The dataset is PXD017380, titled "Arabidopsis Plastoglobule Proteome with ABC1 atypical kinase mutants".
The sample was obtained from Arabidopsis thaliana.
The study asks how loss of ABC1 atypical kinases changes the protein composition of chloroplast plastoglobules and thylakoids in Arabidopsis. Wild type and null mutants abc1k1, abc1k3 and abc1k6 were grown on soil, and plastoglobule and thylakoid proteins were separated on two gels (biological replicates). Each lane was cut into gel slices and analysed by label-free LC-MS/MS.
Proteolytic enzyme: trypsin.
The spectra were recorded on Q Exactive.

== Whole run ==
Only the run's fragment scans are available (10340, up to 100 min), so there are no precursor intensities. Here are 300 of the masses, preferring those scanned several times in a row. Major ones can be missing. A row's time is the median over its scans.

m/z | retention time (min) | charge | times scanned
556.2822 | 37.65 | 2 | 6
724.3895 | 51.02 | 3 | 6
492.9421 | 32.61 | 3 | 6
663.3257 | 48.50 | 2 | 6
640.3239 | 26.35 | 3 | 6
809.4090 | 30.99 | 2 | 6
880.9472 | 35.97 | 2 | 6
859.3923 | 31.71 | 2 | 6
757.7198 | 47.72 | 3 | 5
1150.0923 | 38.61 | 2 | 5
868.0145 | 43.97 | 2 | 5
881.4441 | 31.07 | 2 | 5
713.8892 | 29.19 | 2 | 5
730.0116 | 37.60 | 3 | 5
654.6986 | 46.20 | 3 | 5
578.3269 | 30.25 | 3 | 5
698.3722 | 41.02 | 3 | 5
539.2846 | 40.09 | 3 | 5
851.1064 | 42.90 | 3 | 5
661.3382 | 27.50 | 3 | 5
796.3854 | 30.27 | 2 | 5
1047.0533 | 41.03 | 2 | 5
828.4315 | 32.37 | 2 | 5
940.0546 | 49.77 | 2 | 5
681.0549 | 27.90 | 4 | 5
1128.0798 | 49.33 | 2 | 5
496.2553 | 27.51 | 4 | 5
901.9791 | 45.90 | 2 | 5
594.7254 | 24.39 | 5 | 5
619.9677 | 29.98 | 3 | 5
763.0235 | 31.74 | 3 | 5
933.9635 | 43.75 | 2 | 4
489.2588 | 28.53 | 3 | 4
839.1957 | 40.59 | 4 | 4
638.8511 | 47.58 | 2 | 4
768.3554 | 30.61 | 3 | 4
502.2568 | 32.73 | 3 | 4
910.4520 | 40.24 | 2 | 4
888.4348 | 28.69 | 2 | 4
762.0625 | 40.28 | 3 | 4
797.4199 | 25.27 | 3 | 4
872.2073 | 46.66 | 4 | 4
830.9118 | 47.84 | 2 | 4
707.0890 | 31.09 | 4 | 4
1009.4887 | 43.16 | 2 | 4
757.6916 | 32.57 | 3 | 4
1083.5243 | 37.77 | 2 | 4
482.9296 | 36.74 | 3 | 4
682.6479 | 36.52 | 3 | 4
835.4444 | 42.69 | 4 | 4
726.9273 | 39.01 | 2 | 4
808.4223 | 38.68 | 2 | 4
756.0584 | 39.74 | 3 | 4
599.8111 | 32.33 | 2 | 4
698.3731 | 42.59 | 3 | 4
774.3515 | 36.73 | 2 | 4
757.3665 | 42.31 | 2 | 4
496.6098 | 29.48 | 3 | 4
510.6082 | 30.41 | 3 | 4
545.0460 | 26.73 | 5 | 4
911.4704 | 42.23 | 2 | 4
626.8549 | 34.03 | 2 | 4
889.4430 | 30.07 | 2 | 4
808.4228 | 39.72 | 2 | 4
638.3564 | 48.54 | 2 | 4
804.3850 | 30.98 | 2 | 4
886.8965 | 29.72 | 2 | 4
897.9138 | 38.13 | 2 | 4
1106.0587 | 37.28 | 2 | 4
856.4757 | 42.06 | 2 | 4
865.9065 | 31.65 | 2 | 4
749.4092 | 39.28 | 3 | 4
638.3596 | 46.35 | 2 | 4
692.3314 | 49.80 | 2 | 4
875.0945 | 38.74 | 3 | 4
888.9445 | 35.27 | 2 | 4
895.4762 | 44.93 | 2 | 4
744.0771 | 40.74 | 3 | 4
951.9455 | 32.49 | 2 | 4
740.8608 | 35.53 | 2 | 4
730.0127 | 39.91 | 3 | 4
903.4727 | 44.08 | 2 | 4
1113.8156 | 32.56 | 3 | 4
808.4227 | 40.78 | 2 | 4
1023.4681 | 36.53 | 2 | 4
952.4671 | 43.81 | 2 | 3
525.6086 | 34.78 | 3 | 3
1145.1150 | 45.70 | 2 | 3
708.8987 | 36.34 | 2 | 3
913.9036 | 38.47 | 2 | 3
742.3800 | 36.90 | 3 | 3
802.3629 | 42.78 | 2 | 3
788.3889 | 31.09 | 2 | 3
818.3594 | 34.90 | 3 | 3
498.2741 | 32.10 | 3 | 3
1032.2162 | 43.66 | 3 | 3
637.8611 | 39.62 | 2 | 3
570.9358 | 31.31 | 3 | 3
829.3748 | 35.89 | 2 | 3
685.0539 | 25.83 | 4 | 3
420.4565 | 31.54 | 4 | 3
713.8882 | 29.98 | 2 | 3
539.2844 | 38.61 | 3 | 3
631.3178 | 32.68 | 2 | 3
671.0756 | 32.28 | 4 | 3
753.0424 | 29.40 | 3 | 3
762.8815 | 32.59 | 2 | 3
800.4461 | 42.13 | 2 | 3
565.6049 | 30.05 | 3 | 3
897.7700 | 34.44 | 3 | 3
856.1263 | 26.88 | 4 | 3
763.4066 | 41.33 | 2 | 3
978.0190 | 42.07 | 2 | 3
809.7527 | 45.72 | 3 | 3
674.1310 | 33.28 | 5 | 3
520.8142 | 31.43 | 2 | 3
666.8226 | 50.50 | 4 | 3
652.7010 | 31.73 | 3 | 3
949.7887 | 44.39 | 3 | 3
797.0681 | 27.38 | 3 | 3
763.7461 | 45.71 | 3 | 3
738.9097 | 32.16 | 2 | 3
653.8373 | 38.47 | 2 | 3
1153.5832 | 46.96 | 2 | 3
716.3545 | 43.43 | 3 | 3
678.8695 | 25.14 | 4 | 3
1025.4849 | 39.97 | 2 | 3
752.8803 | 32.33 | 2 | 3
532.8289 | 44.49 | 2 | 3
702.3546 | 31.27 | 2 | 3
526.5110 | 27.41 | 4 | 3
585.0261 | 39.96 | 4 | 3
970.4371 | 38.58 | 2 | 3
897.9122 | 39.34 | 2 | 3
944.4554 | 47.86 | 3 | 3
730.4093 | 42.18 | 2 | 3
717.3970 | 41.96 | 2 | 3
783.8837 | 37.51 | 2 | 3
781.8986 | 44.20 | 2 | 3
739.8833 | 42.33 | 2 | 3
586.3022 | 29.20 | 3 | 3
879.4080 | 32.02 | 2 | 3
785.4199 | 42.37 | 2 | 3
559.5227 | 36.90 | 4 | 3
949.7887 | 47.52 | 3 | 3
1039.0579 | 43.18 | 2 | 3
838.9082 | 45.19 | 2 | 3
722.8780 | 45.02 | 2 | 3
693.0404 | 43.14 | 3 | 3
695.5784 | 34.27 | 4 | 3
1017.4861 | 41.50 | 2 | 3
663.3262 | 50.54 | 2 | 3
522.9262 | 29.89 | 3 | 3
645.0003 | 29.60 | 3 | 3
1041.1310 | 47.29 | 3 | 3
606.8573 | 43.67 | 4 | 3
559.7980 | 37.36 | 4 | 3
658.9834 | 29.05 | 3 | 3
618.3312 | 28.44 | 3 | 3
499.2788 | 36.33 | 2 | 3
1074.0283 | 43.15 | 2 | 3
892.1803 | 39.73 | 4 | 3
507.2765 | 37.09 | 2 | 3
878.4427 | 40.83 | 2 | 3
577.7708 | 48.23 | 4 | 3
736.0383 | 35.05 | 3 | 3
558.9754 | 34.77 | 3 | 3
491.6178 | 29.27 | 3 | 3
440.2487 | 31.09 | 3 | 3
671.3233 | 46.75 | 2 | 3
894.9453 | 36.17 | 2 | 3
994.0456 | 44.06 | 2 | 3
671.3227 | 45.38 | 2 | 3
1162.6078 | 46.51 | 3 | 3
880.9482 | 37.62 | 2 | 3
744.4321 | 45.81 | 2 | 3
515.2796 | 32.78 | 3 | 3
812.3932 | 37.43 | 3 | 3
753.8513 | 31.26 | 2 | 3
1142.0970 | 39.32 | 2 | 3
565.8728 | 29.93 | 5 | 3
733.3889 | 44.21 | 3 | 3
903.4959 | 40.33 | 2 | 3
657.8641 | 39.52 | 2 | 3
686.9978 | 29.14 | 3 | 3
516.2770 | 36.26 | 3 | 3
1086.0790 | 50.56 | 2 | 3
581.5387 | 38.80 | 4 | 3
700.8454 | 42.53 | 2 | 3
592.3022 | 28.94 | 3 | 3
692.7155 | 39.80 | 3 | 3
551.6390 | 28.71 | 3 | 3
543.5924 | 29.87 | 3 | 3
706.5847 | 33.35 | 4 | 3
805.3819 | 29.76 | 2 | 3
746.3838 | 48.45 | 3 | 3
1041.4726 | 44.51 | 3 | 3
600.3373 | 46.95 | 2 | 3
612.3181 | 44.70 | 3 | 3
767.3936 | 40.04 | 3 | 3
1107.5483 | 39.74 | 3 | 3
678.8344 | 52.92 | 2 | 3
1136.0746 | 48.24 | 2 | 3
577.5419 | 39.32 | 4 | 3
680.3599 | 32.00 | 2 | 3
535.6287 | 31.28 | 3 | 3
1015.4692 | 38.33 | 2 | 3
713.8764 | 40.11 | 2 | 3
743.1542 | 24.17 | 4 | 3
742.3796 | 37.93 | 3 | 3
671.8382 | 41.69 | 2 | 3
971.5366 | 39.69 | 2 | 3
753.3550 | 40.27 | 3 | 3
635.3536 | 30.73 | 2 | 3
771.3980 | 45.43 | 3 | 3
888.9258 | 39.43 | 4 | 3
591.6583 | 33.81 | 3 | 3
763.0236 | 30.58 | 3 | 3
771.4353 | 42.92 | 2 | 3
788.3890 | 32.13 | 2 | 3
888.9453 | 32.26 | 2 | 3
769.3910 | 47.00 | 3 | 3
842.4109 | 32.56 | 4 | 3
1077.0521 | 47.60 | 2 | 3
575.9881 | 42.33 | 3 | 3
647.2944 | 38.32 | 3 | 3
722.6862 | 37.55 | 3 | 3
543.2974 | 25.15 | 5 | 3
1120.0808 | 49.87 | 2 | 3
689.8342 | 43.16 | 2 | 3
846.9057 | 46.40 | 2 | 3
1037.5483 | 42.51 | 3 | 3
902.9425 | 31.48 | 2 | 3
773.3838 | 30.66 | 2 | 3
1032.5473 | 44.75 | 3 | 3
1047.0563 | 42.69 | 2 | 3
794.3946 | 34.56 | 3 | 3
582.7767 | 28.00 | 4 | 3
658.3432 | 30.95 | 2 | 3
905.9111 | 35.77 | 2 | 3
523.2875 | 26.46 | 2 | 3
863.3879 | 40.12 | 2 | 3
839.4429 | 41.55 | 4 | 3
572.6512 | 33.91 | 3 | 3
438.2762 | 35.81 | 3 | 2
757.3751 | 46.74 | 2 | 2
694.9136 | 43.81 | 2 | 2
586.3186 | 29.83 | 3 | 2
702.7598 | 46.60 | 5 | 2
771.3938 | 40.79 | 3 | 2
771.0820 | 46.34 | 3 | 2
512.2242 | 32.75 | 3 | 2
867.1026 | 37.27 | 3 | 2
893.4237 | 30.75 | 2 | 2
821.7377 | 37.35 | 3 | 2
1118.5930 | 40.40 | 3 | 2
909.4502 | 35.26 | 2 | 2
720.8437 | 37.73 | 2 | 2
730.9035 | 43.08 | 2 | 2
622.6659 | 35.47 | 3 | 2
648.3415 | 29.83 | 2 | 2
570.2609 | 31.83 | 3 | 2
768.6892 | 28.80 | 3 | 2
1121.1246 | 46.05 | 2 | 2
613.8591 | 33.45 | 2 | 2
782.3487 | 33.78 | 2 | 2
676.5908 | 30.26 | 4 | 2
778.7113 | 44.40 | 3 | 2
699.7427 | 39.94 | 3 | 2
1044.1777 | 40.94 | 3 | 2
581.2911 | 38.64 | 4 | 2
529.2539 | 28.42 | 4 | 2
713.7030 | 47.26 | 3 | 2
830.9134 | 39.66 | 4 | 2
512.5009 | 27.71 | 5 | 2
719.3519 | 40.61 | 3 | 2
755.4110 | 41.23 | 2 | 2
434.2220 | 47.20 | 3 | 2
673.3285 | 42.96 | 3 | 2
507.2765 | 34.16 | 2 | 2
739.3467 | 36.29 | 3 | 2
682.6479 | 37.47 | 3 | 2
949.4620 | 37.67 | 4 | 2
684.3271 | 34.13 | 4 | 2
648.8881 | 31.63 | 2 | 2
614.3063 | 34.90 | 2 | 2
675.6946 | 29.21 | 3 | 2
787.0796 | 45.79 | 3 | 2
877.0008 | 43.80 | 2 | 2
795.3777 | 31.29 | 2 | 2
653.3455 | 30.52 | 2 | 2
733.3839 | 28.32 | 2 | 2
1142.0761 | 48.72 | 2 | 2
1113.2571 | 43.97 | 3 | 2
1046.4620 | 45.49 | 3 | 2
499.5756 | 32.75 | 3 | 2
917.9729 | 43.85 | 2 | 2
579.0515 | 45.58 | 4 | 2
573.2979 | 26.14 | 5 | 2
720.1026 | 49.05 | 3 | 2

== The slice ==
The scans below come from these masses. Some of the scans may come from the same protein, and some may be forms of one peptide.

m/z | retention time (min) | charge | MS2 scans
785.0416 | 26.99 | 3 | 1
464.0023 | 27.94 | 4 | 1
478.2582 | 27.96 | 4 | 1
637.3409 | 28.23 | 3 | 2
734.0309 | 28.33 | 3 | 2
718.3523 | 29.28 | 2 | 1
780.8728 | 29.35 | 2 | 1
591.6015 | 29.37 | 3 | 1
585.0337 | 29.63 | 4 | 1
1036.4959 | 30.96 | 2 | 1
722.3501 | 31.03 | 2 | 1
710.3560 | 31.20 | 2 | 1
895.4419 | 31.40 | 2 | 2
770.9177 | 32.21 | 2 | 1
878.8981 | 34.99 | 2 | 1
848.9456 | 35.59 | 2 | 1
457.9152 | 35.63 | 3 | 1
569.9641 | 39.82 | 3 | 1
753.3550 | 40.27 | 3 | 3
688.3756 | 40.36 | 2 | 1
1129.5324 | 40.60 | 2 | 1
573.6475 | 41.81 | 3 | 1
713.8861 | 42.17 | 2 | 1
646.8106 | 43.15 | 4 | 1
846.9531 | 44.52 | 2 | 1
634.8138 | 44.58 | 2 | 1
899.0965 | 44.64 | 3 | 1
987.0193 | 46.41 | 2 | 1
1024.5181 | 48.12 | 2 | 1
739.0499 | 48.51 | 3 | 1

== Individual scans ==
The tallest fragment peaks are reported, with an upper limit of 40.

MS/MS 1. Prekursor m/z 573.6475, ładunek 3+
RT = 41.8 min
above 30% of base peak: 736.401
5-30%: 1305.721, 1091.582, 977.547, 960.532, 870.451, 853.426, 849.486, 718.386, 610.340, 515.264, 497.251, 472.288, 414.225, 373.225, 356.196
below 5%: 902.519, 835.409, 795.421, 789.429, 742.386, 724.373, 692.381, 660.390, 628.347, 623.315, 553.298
Fragment ions: {"y3-NH3": 356.196, "y3": 373.225, "y4": 472.288, "b4-H2O": 497.251, "b4": 515.264, "b5-H2O": 610.340, "b5": 628.347, "y6-H2O": 718.386, "b6-H2O": 724.373, "y6": 736.401, "b6": 742.386, "y7": 849.486, "b7-NH3": 853.426, "b7": 870.451, "y8": 977.547, "y9": 1091.582, "y11": 1305.721}
Peptide: NWITINQLYTVPTR
Probability correct: 0.99

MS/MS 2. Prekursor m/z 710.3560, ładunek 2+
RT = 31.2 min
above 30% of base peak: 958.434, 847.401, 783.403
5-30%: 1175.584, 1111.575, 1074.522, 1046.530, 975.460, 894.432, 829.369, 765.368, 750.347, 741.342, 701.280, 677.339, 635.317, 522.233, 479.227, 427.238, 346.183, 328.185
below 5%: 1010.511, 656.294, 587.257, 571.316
Fragment ions: {"b3": 346.183, "b4-H2O": 427.238, "y8-H2O++": 479.227, "y4": 522.233, "y5": 635.317, "y6": 750.347, "y7-CH4SO": 783.403, "y7": 847.401, "y8-NH3": 958.434, "y8": 975.460, "y9": 1074.522, "y10-CH4SO": 1111.575, "y10": 1175.584}
Peptide: MLTVQPDLM[Oxidation]NNK
Probability correct: 0.99

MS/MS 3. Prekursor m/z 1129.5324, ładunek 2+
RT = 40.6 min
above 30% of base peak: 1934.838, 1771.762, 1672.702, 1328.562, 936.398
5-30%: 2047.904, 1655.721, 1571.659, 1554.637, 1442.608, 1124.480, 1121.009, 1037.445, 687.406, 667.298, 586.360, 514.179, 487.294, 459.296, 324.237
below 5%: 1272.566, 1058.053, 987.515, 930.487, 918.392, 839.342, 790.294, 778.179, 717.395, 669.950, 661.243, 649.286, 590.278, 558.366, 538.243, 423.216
Fragment ions: {"y3": 423.216, "a4": 459.296, "b4": 487.294, "int. PGDED": 514.179, "y4": 538.243, "a5": 558.366, "b5": 586.360, "y5-H2O": 649.286, "int. PGDEDF": 661.243, "y5": 667.298, "b6": 687.406, "y7": 839.342, "y8-H2O": 918.392, "b8": 930.487, "y8": 936.398, "b9": 987.515, "y9": 1037.445, "precursor-NH3++": 1121.009, "y10": 1124.480, "y12": 1328.562, "y13": 1442.608, "y14-NH3": 1554.637, "y14": 1571.659, "y15": 1672.702, "y16": 1771.762, "y17": 1934.838, "y18": 2047.904}
Peptide: PLIYVTENGFSTPGDEDFEK
Probability correct: 0.99

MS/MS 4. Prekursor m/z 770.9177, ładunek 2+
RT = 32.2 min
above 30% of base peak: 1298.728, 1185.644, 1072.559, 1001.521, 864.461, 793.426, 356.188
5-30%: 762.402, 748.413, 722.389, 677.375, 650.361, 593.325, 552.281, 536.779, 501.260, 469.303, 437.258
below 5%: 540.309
Fragment ions: {"y9++": 501.260, "y10++": 536.779, "y4": 552.281, "y11++": 593.325, "b6": 677.375, "y6": 722.389, "b7": 748.413, "precursor-NH3++": 762.402, "y7": 793.426, "y8": 864.461, "y9": 1001.521, "y10": 1072.559, "y11": 1185.644, "y12": 1298.728}
Peptide: NQLLAHAAAVDVYR
Probability correct: 0.99

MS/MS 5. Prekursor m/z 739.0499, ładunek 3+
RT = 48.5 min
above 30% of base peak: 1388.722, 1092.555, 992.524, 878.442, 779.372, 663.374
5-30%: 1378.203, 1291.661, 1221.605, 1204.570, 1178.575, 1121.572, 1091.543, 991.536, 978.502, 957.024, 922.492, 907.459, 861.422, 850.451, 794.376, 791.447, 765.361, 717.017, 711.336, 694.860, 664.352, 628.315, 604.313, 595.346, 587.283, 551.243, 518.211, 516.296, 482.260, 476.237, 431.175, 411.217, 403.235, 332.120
Fragment ions: {"b4": 431.175, "int. PALEA": 482.260, "b5": 518.211, "y6-NH3": 587.283, "int. PALEAI": 595.346, "y6": 604.313, "y13++": 694.860, "y7": 794.376, "y8": 907.459, "y9": 978.502, "y12": 1291.661, "y13": 1388.722}
Peptide: DTDVSPIVPALEAIW[Trp->Kynurenin]QNSAGK
Probability correct: 0.40

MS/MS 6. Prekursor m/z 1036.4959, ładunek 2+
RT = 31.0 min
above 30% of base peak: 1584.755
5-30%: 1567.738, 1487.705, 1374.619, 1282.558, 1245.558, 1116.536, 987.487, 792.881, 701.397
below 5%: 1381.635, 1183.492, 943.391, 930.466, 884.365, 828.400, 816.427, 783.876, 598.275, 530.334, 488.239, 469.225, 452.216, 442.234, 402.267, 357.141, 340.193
Fragment ions: {"y4": 402.267, "b5": 488.239, "y6": 530.334, "int. PLEEE": 598.275, "y8": 701.397, "y16-H2O++": 783.876, "y16++": 792.881, "y9": 816.427, "y17++": 828.400, "y10": 930.466, "y11": 987.487, "y12": 1116.536, "y14": 1374.619, "y15": 1487.705, "y16-NH3": 1567.738, "y16": 1584.755}
Peptide: LSESAPLEEEGNDGNGAVVGK
Probability correct: 0.99

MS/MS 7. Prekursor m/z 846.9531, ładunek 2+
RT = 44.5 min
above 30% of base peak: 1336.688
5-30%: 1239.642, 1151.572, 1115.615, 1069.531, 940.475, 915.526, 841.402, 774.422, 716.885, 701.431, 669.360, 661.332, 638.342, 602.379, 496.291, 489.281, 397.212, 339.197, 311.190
Fragment ions: {"b4-H2O": 339.197, "y5": 669.360, "y8": 940.475, "y9": 1069.531, "y11": 1239.642, "y12": 1336.688}
Peptide: VGTVPGIEVGDIFFSR
Probability correct: 0.90

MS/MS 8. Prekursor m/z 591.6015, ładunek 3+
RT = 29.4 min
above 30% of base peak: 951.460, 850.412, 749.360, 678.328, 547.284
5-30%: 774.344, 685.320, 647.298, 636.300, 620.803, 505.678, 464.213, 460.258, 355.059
Fragment ions: {"y4": 460.258, "y5": 547.284, "y6": 678.328, "y7": 749.360, "y8": 850.412, "y9": 951.460}
Peptide: NSTDASVM[Oxidation]TTAMSGVER
Probability correct: 0.90

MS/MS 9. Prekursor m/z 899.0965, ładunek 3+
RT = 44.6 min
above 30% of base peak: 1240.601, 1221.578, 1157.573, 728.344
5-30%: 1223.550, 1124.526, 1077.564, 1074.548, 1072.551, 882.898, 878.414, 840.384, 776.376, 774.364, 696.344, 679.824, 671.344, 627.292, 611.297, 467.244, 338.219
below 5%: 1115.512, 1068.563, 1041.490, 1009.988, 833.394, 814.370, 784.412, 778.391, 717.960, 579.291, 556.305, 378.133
Fragment ions: {"b4": 467.244, "y11-CH4SO++": 579.291, "y11++": 611.297, "b6": 671.344, "y12++": 679.824, "y13-CH4SO++": 696.344, "y13++": 728.344, "y7-CH4SO": 776.376, "b7": 784.412, "y15++": 814.370, "y7": 840.384, "y16++": 882.898, "y19++": 1041.490, "b9": 1068.563, "y10": 1124.526, "y11-CH4SO": 1157.573, "y11": 1221.578, "b11-NH3": 1223.550, "b11": 1240.601}
Peptide: [Gln->pyro-Glu]-QLLEFGLFHGDPHPGNIFAM[Oxidation]QDGR
Probability correct: 0.90

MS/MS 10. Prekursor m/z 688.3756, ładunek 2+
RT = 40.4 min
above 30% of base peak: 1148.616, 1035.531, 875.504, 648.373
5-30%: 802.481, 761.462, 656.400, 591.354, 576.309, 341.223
Fragment ions: {"b3": 341.223, "y5": 591.354, "y6": 648.373, "y7": 761.462, "y8": 875.504, "y9": 1035.531, "y10": 1148.616}
Peptide: NLLC[Carbamidomethyl]NLGPSFIK
Probability correct: 0.99

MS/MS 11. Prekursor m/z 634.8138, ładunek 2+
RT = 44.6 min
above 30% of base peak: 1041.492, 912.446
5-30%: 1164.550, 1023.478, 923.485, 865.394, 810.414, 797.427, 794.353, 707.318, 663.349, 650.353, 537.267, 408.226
Fragment ions: {"y3": 408.226, "y4": 537.267, "y5": 650.353, "y6": 797.427, "y7": 912.446, "y8-H2O": 1023.478, "y8": 1041.492}
Peptide: NIEDFLENFK
Probability correct: 0.99
Another precursor seems to contribute: DPSILHFLLASGDDVSSK (3+), giving b6 663.349, y8 794.353, b7 810.414, y9 865.394

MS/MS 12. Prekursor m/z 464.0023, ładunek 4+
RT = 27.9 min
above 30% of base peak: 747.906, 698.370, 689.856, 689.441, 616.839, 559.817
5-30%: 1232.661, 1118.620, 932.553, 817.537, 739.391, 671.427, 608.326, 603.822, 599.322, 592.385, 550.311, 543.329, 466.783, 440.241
Fragment ions: {"y8++": 466.783, "int. PGFLK": 543.329, "y10++": 559.817, "y5": 592.385, "y11-NH3++": 608.326, "y11++": 616.839, "y6": 689.441, "y12-NH3++": 689.856, "y12++": 698.370, "y13-NH3++": 739.391, "y13++": 747.906, "y7": 817.537, "y8": 932.553, "y10": 1118.620, "y11": 1232.661}
Peptide: AVSTVYNGEDKPGFLKK
Probability correct: 0.99

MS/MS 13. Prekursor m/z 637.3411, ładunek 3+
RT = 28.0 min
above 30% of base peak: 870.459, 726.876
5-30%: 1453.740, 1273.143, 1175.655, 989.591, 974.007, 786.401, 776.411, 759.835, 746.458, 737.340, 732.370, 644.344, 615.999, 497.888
Fragment ions: {"y12++": 726.876, "y6": 746.458, "y13++": 776.411, "y15++": 870.459, "y8": 989.591, "y10": 1175.655}
Peptide: AVSTVYNGEDKPGFLK[Carbamidomethyl]K
Probability correct: 0.35

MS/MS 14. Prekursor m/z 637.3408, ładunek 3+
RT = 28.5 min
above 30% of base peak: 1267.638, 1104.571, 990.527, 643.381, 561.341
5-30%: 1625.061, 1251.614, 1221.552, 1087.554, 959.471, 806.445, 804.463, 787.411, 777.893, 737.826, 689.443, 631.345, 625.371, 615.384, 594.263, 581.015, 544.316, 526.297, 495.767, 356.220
Fragment ions: {"y9++": 495.767, "b5-H2O": 526.297, "b5": 544.316, "y5": 561.341, "a6": 615.384, "b6-H2O": 625.371, "precursor-H2O+++": 631.345, "b6": 643.381, "y6": 689.443, "y14++": 777.893, "y7": 804.463, "b7": 806.445, "y9": 990.527, "y10-NH3": 1087.554, "y10": 1104.571, "y11": 1267.638}
Peptide: [Carbamidomethyl]-KAVSTVYNGEDKPGFLK
Probability correct: 0.50
Also possible: K[Carbamidomethyl]AVSTVYNGEDKPGFLK, 0.20

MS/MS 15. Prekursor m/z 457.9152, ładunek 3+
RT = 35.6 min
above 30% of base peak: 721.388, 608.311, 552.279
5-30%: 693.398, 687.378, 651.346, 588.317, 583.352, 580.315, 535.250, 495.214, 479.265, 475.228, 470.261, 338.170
Fragment ions: {"b4": 479.265, "y4-NH3": 535.250, "y4": 552.279, "b5": 608.311, "y5": 651.346, "a6": 693.398, "b6": 721.388}
Peptide: LHVEELVDVYR
Probability correct: 0.90

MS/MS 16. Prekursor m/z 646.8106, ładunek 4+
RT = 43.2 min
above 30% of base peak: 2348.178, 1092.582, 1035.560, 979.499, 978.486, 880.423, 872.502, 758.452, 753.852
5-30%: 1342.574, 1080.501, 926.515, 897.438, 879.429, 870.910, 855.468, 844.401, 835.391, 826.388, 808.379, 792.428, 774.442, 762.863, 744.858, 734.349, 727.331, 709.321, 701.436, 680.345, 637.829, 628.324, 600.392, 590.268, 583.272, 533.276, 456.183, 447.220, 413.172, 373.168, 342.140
Fragment ions: {"y3-NH3": 373.168, "y4": 447.220, "int. PDEAVA": 583.272, "b7-H2O": 709.321, "b7": 727.331, "y15++": 734.349, "y16-H2O++": 753.852, "y16++": 762.863, "b8-H2O": 808.379, "b8": 826.388, "y17-H2O++": 835.391, "y17++": 844.401, "y18-H2O++": 870.910, "b9-H2O": 879.429, "b9": 897.438, "y11-H2O": 1080.501}
Peptide: SINPDEAVAYGAAVQGAILSGEGNEK with an aluminium ion in place of three protons (+23.958 Da); the site is not settled
Probability correct: 0.40

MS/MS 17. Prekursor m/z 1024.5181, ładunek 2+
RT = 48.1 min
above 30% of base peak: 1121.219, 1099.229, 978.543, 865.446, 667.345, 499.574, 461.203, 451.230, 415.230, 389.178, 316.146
Fragment ions: {"b3": 316.146, "b4-H2O": 461.203, "y5": 667.345, "y7": 865.446, "y8": 978.543}
Peptide: SLDYISDYILPTPFEFK
Probability correct: 0.90

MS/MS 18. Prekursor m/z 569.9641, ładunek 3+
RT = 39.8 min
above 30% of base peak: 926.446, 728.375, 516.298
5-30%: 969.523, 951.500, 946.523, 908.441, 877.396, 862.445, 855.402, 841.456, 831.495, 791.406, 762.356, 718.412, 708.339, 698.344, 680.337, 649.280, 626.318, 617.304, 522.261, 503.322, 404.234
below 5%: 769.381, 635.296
Fragment ions: {"y5": 503.322, "b6": 649.280, "y7": 718.412, "b7": 762.356, "y14++": 769.381, "y8": 831.495, "b8": 877.396, "y9": 946.523}
Peptide: VAEIPDIDLSQVGVTK with an aluminium ion in place of three protons (+23.958 Da); the site is not settled
Probability correct: 0.40

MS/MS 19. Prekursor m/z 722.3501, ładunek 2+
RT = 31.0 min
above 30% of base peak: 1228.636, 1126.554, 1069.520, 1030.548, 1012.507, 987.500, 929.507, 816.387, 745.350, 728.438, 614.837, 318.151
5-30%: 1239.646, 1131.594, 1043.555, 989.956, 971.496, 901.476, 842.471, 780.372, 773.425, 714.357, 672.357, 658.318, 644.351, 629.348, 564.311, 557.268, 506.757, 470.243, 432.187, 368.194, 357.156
Fragment ions: {"b3": 318.151, "y4": 357.156, "b5-CH4SO": 368.194, "b5": 432.187, "y5": 470.243, "y11++": 506.757, "y6": 557.268, "y7": 658.318, "y8": 745.350, "y9": 816.387, "y11": 1012.507, "y12": 1069.520, "y13": 1126.554, "y14": 1239.646}
Peptide: M[Oxidation]GLGGPVASTSLSGGH
Probability correct: 0.99

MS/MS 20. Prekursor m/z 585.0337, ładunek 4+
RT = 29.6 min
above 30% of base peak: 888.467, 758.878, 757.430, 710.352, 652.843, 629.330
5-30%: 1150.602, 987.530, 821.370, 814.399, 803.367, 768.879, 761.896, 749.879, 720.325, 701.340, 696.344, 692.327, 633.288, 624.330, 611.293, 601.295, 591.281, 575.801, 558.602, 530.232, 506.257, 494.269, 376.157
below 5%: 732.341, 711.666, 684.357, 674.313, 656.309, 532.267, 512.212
Fragment ions: {"y8++": 494.269, "y13+++": 506.257, "y4": 532.267, "y9++": 575.801, "y10++": 624.330, "y5": 629.330, "y11++": 652.843, "y17+++": 674.313, "b6": 692.327, "y12-H2O++": 701.340, "y12++": 710.352, "y13-H2O++": 749.879, "y6": 757.430, "y13++": 758.878, "b7-H2O": 803.367, "y14-H2O++": 814.399, "b7": 821.370, "y7": 888.467, "y8": 987.530, "y9": 1150.602}
Peptide: TSKPYDEPDGPYVMKPVEER
Probability correct: 0.99

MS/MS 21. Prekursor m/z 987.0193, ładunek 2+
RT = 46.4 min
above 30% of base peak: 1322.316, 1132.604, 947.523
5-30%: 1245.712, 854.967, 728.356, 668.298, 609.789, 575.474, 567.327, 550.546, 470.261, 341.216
Fragment ions: {"b3": 341.216, "b4": 470.261, "b6": 728.356, "y8": 947.523, "y10": 1132.604}
Peptide: NIIEEELGQPLENIFSK
Probability correct: 0.90

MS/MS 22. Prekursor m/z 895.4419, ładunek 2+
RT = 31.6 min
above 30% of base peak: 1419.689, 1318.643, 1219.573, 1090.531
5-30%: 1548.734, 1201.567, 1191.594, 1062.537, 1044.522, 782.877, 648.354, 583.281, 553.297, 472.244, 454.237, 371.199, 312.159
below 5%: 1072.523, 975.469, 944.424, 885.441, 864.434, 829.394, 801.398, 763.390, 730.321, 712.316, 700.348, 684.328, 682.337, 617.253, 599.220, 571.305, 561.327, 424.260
Fragment ions: no ion series assigned
Peptide: no confident match

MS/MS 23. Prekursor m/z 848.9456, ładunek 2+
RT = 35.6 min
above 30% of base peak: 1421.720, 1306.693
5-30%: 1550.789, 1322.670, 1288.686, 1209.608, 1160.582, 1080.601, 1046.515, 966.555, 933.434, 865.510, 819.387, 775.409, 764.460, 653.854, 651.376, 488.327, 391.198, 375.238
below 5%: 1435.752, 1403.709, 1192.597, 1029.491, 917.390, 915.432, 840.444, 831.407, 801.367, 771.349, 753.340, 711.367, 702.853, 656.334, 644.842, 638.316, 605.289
Fragment ions: {"b3": 391.198, "b10++": 605.289, "y11-H2O++": 644.842, "y5": 651.376, "y11++": 653.854, "y12-NH3++": 702.853, "y12++": 711.367, "y6": 764.460, "y13++": 775.409, "precursor-NH3++": 840.444, "y7": 865.510, "b8-H2O": 915.432, "b8": 933.434, "y8": 966.555, "b9-NH3": 1029.491, "b9": 1046.515, "y9": 1080.601, "y10-NH3": 1192.597, "y11-H2O": 1288.686, "y11": 1306.693, "b11": 1322.670, "y12-H2O": 1403.709, "y12": 1421.720, "b12": 1435.752, "b13": 1550.789}
Peptide: FKDPENTTLYILDK
Probability correct: 0.99

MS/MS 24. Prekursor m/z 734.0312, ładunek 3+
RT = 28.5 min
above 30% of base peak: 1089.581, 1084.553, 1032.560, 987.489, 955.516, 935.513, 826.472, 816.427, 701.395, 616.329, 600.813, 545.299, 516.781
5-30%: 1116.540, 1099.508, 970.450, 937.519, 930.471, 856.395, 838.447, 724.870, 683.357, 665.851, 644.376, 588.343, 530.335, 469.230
Compared with scan 6, this peptide measures about 128.09 Da heavier. Shared peaks include that scan's y6, y8, y9, y10, y11 and y12. Shifted by that mass: scan 6's b5 to 616.329 (b6 here).
Fragment ions: {"int. PLEE": 469.230, "y6": 530.335, "b5": 545.299, "a6": 588.343, "b6": 616.329, "y7": 644.376, "y8": 701.395, "y9": 816.427, "b8": 826.472, "y10": 930.471, "b9-H2O": 937.519, "b9": 955.516, "y11-NH3": 970.450, "y11": 987.489, "b10": 1084.553, "y12-NH3": 1099.508, "y12": 1116.540}
Peptide: KLSESAPLEEEGNDGNGAVVGK
Probability correct: 0.99

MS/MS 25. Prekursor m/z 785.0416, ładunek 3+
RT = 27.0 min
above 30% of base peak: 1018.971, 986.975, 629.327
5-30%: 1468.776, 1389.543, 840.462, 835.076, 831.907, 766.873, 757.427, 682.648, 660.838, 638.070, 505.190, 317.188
Relative to scan 20, this peptide measures about 16.00 Da heavier. Shared peaks include that scan's y5 and y6. Moved by the same mass, divided by the ion's charge: scan 20's y11++ to 660.838, y13++ to 766.873.
Fragment ions: {"b3": 317.188, "y5": 629.327, "y11++": 660.838, "y6": 757.427, "y13++": 766.873, "y7-CH4SO": 840.462, "y17-CH4SO++": 986.975, "y17++": 1018.971}
Peptide: TSKPYDEPDGPYVM[Oxidation]KPVEER
Probability correct: 0.90

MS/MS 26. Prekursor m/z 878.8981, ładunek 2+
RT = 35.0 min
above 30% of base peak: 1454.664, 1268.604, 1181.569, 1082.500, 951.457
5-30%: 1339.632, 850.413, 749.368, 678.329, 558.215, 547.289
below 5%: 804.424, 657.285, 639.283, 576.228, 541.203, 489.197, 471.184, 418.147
Against scan 8, the neutral mass is about 16.00 Da lighter. Recurring here: that scan's y5, y6, y7, y8 and y9.
Fragment ions: {"b5-H2O": 471.184, "b5": 489.197, "y5": 547.289, "b6-H2O": 558.215, "b6": 576.228, "b7-H2O": 657.285, "y6": 678.329, "y7": 749.368, "y8": 850.413, "y9": 951.457, "y10": 1082.500, "y11": 1181.569, "y12": 1268.604, "y13": 1339.632, "y14": 1454.664}
Peptide: NSTDASVMTTAMSGVER
Probability correct: 0.99

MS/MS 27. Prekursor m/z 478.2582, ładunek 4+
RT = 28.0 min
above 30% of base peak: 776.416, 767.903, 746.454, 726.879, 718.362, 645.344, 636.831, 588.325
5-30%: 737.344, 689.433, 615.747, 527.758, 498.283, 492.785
Fragment ions: {"y10++": 588.325, "y11-NH3++": 636.831, "y11++": 645.344, "y12-NH3++": 718.362, "y12++": 726.879, "y6": 746.454, "y13-NH3++": 767.903, "y13++": 776.416}
Peptide: AVSTVYNGEDKPGFLK[Carbamidomethyl]K
Probability correct: 0.25
Also possible: AVSTVYNGEDK[Carbamidomethyl]PGFLKK, 0.05

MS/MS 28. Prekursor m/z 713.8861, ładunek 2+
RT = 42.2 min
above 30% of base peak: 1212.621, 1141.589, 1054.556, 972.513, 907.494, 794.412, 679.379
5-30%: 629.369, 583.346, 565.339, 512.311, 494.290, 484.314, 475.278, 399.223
Fragment ions: {"y6": 679.379, "y7": 794.412, "y8": 907.494, "y9": 1054.556, "y10": 1141.589, "y11": 1212.621}
Peptide: TLASFLN[Deamidated]GFSLQK
Probability correct: 0.98

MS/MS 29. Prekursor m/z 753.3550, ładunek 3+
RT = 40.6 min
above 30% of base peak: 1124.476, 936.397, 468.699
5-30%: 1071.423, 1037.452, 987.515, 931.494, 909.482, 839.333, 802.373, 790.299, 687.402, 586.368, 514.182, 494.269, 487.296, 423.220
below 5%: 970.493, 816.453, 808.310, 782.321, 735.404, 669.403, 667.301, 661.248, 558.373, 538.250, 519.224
Same neutral mass as scan 3, in a different charge state and at about the same time. The peaks in common include that scan's b9, y3, y4, y5, y7, y8, y9 and y10.
Fragment ions: {"y3": 423.220, "y8++": 468.699, "b4": 487.296, "int. PGDED": 514.182, "y9++": 519.224, "y4": 538.250, "b5": 586.368, "int. PGDEDF": 661.248, "y5": 667.301, "b6-H2O": 669.403, "b6": 687.402, "y6": 782.321, "b7": 816.453, "y7": 839.333, "y8": 936.397, "b9-NH3": 970.493, "b9": 987.515, "y9": 1037.452, "y10": 1124.476}
Peptide: PLIYVTENGFSTPGDEDFEK
Probability correct: 0.99

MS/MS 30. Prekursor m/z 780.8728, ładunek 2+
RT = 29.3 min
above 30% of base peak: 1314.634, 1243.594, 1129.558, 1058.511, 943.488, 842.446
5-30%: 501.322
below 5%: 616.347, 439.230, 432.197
Fragment ions: {"b4": 432.197, "b5-CH4SO": 439.230, "y5": 501.322, "y6": 616.347, "y8": 842.446, "y9": 943.488, "y10": 1058.511, "y11": 1129.558, "y12": 1243.594, "y13": 1314.634}
Peptide: VM[Oxidation]ANADTPEDAIAAR
Probability correct: 0.99

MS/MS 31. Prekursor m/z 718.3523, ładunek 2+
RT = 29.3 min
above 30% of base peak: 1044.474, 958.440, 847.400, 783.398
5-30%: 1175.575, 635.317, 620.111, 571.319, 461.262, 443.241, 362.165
Compared with scan 2, the neutral mass is about 15.99 Da heavier. The peaks in common include that scan's y5, y7 and y10.
Fragment ions: {"b4-H2O": 443.241, "y5-CH4SO": 571.319, "y5": 635.317, "y7-CH4SO": 783.398, "y7": 847.400, "y8-NH3": 958.440, "b9-NH3": 1044.474, "y10": 1175.575}
Peptide: M[Oxidation]LTVQPDLM[Oxidation]NNK
Probability correct: 0.90

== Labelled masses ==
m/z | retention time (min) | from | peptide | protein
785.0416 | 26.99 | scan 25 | TSKPYDEPDGPYVM[Oxidation]KPVEER | FLN2
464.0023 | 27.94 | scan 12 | AVSTVYNGEDKPGFLKK | STR4
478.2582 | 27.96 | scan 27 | AVSTVYNGEDKPGFLK[Carbamidomethyl]K (only a guess) | STR4, if the peptide is right
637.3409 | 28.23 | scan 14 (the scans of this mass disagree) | [Carbamidomethyl]-KAVSTVYNGEDKPGFLK (uncertain) | STR4, if the peptide is right
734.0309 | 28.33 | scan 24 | KLSESAPLEEEGNDGNGAVVGK | FLN2
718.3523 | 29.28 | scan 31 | M[Oxidation]LTVQPDLM[Oxidation]NNK | FLN2
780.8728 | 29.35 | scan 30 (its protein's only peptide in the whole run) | VM[Oxidation]ANADTPEDAIAAR | PPDK (rests on one peptide)
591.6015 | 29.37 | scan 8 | NSTDASVM[Oxidation]TTAMSGVER | ABC1K1
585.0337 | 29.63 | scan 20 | TSKPYDEPDGPYVMKPVEER | FLN2
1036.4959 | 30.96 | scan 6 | LSESAPLEEEGNDGNGAVVGK | FLN2
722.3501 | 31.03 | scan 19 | M[Oxidation]GLGGPVASTSLSGGH | SLY1
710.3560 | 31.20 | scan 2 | MLTVQPDLM[Oxidation]NNK | FLN2
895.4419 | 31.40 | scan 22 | unknown | -
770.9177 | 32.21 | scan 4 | NQLLAHAAAVDVYR | TGG1
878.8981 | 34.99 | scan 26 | NSTDASVMTTAMSGVER | ABC1K1
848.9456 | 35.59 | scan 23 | FKDPENTTLYILDK | STR4
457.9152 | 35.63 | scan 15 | LHVEELVDVYR | ABC1K1
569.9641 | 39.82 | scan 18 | VAEIPDIDLSQVGVTK with an aluminium ion in place of three protons (+23.958 Da); the site is not settled (only a guess) | PGMP, if the peptide is right
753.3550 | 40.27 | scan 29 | PLIYVTENGFSTPGDEDFEK | TGG1
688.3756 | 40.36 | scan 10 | NLLC[Carbamidomethyl]NLGPSFIK | ABC1K1
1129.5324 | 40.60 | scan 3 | PLIYVTENGFSTPGDEDFEK | TGG1
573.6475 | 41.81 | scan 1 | NWITINQLYTVPTR | TGG1
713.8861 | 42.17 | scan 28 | TLASFLN[Deamidated]GFSLQK | ABC1K1
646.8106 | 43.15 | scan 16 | SINPDEAVAYGAAVQGAILSGEGNEK with an aluminium ion in place of three protons (+23.958 Da); the site is not settled (only a guess) | HSP70-1, if the peptide is right
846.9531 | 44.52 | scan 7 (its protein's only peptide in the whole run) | VGTVPGIEVGDIFFSR | SUVH3 (rests on one peptide)
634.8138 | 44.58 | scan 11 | NIEDFLENFK | ABC1K1
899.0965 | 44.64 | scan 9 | [Gln->pyro-Glu]-QLLEFGLFHGDPHPGNIFAM[Oxidation]QDGR | ABC1K1
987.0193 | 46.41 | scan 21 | NIIEEELGQPLENIFSK | ABC1K1
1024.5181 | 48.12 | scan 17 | SLDYISDYILPTPFEFK | ELT4
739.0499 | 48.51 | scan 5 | DTDVSPIVPALEAIW[Trp->Kynurenin]QNSAGK (only a guess) | ABC1K1, if the peptide is right

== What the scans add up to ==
- Scans 1, 3, 4 and 29: 3 peptides of Myrosinase 1 (TGG1, P37702). These scans cover residues 199-212, 247-260 and 414-433 of its 541 residues.
- Scans 2, 6, 20, 24, 25 and 31: 4 peptides of Fructokinase-like 2, chloroplastic (FLN2, F4I0K2). These scans cover residues 50-71, 505-516 and 578-597 of its 614 residues.
- Scans 8, 9, 10, 11, 15, 21, 26 and 28: 7 peptides of Protein ACTIVITY OF BC1 COMPLEX KINASE 1, chloroplastic (ABC1K1, Q8RWG1). These scans cover residues 70-86, 172-183, 220-236, 284-296, 324-333, 390-413 and 634-644 of its 682 residues. Scan 5 may belong here too.
- Scans 12 and 23: 2 peptides of Rhodanese-like domain-containing protein 4, chloroplastic (STR4, Q9M158). These scans cover residues 174-190 and 195-208 of its 466 residues. Scans 13, 14 and 27 may belong here too.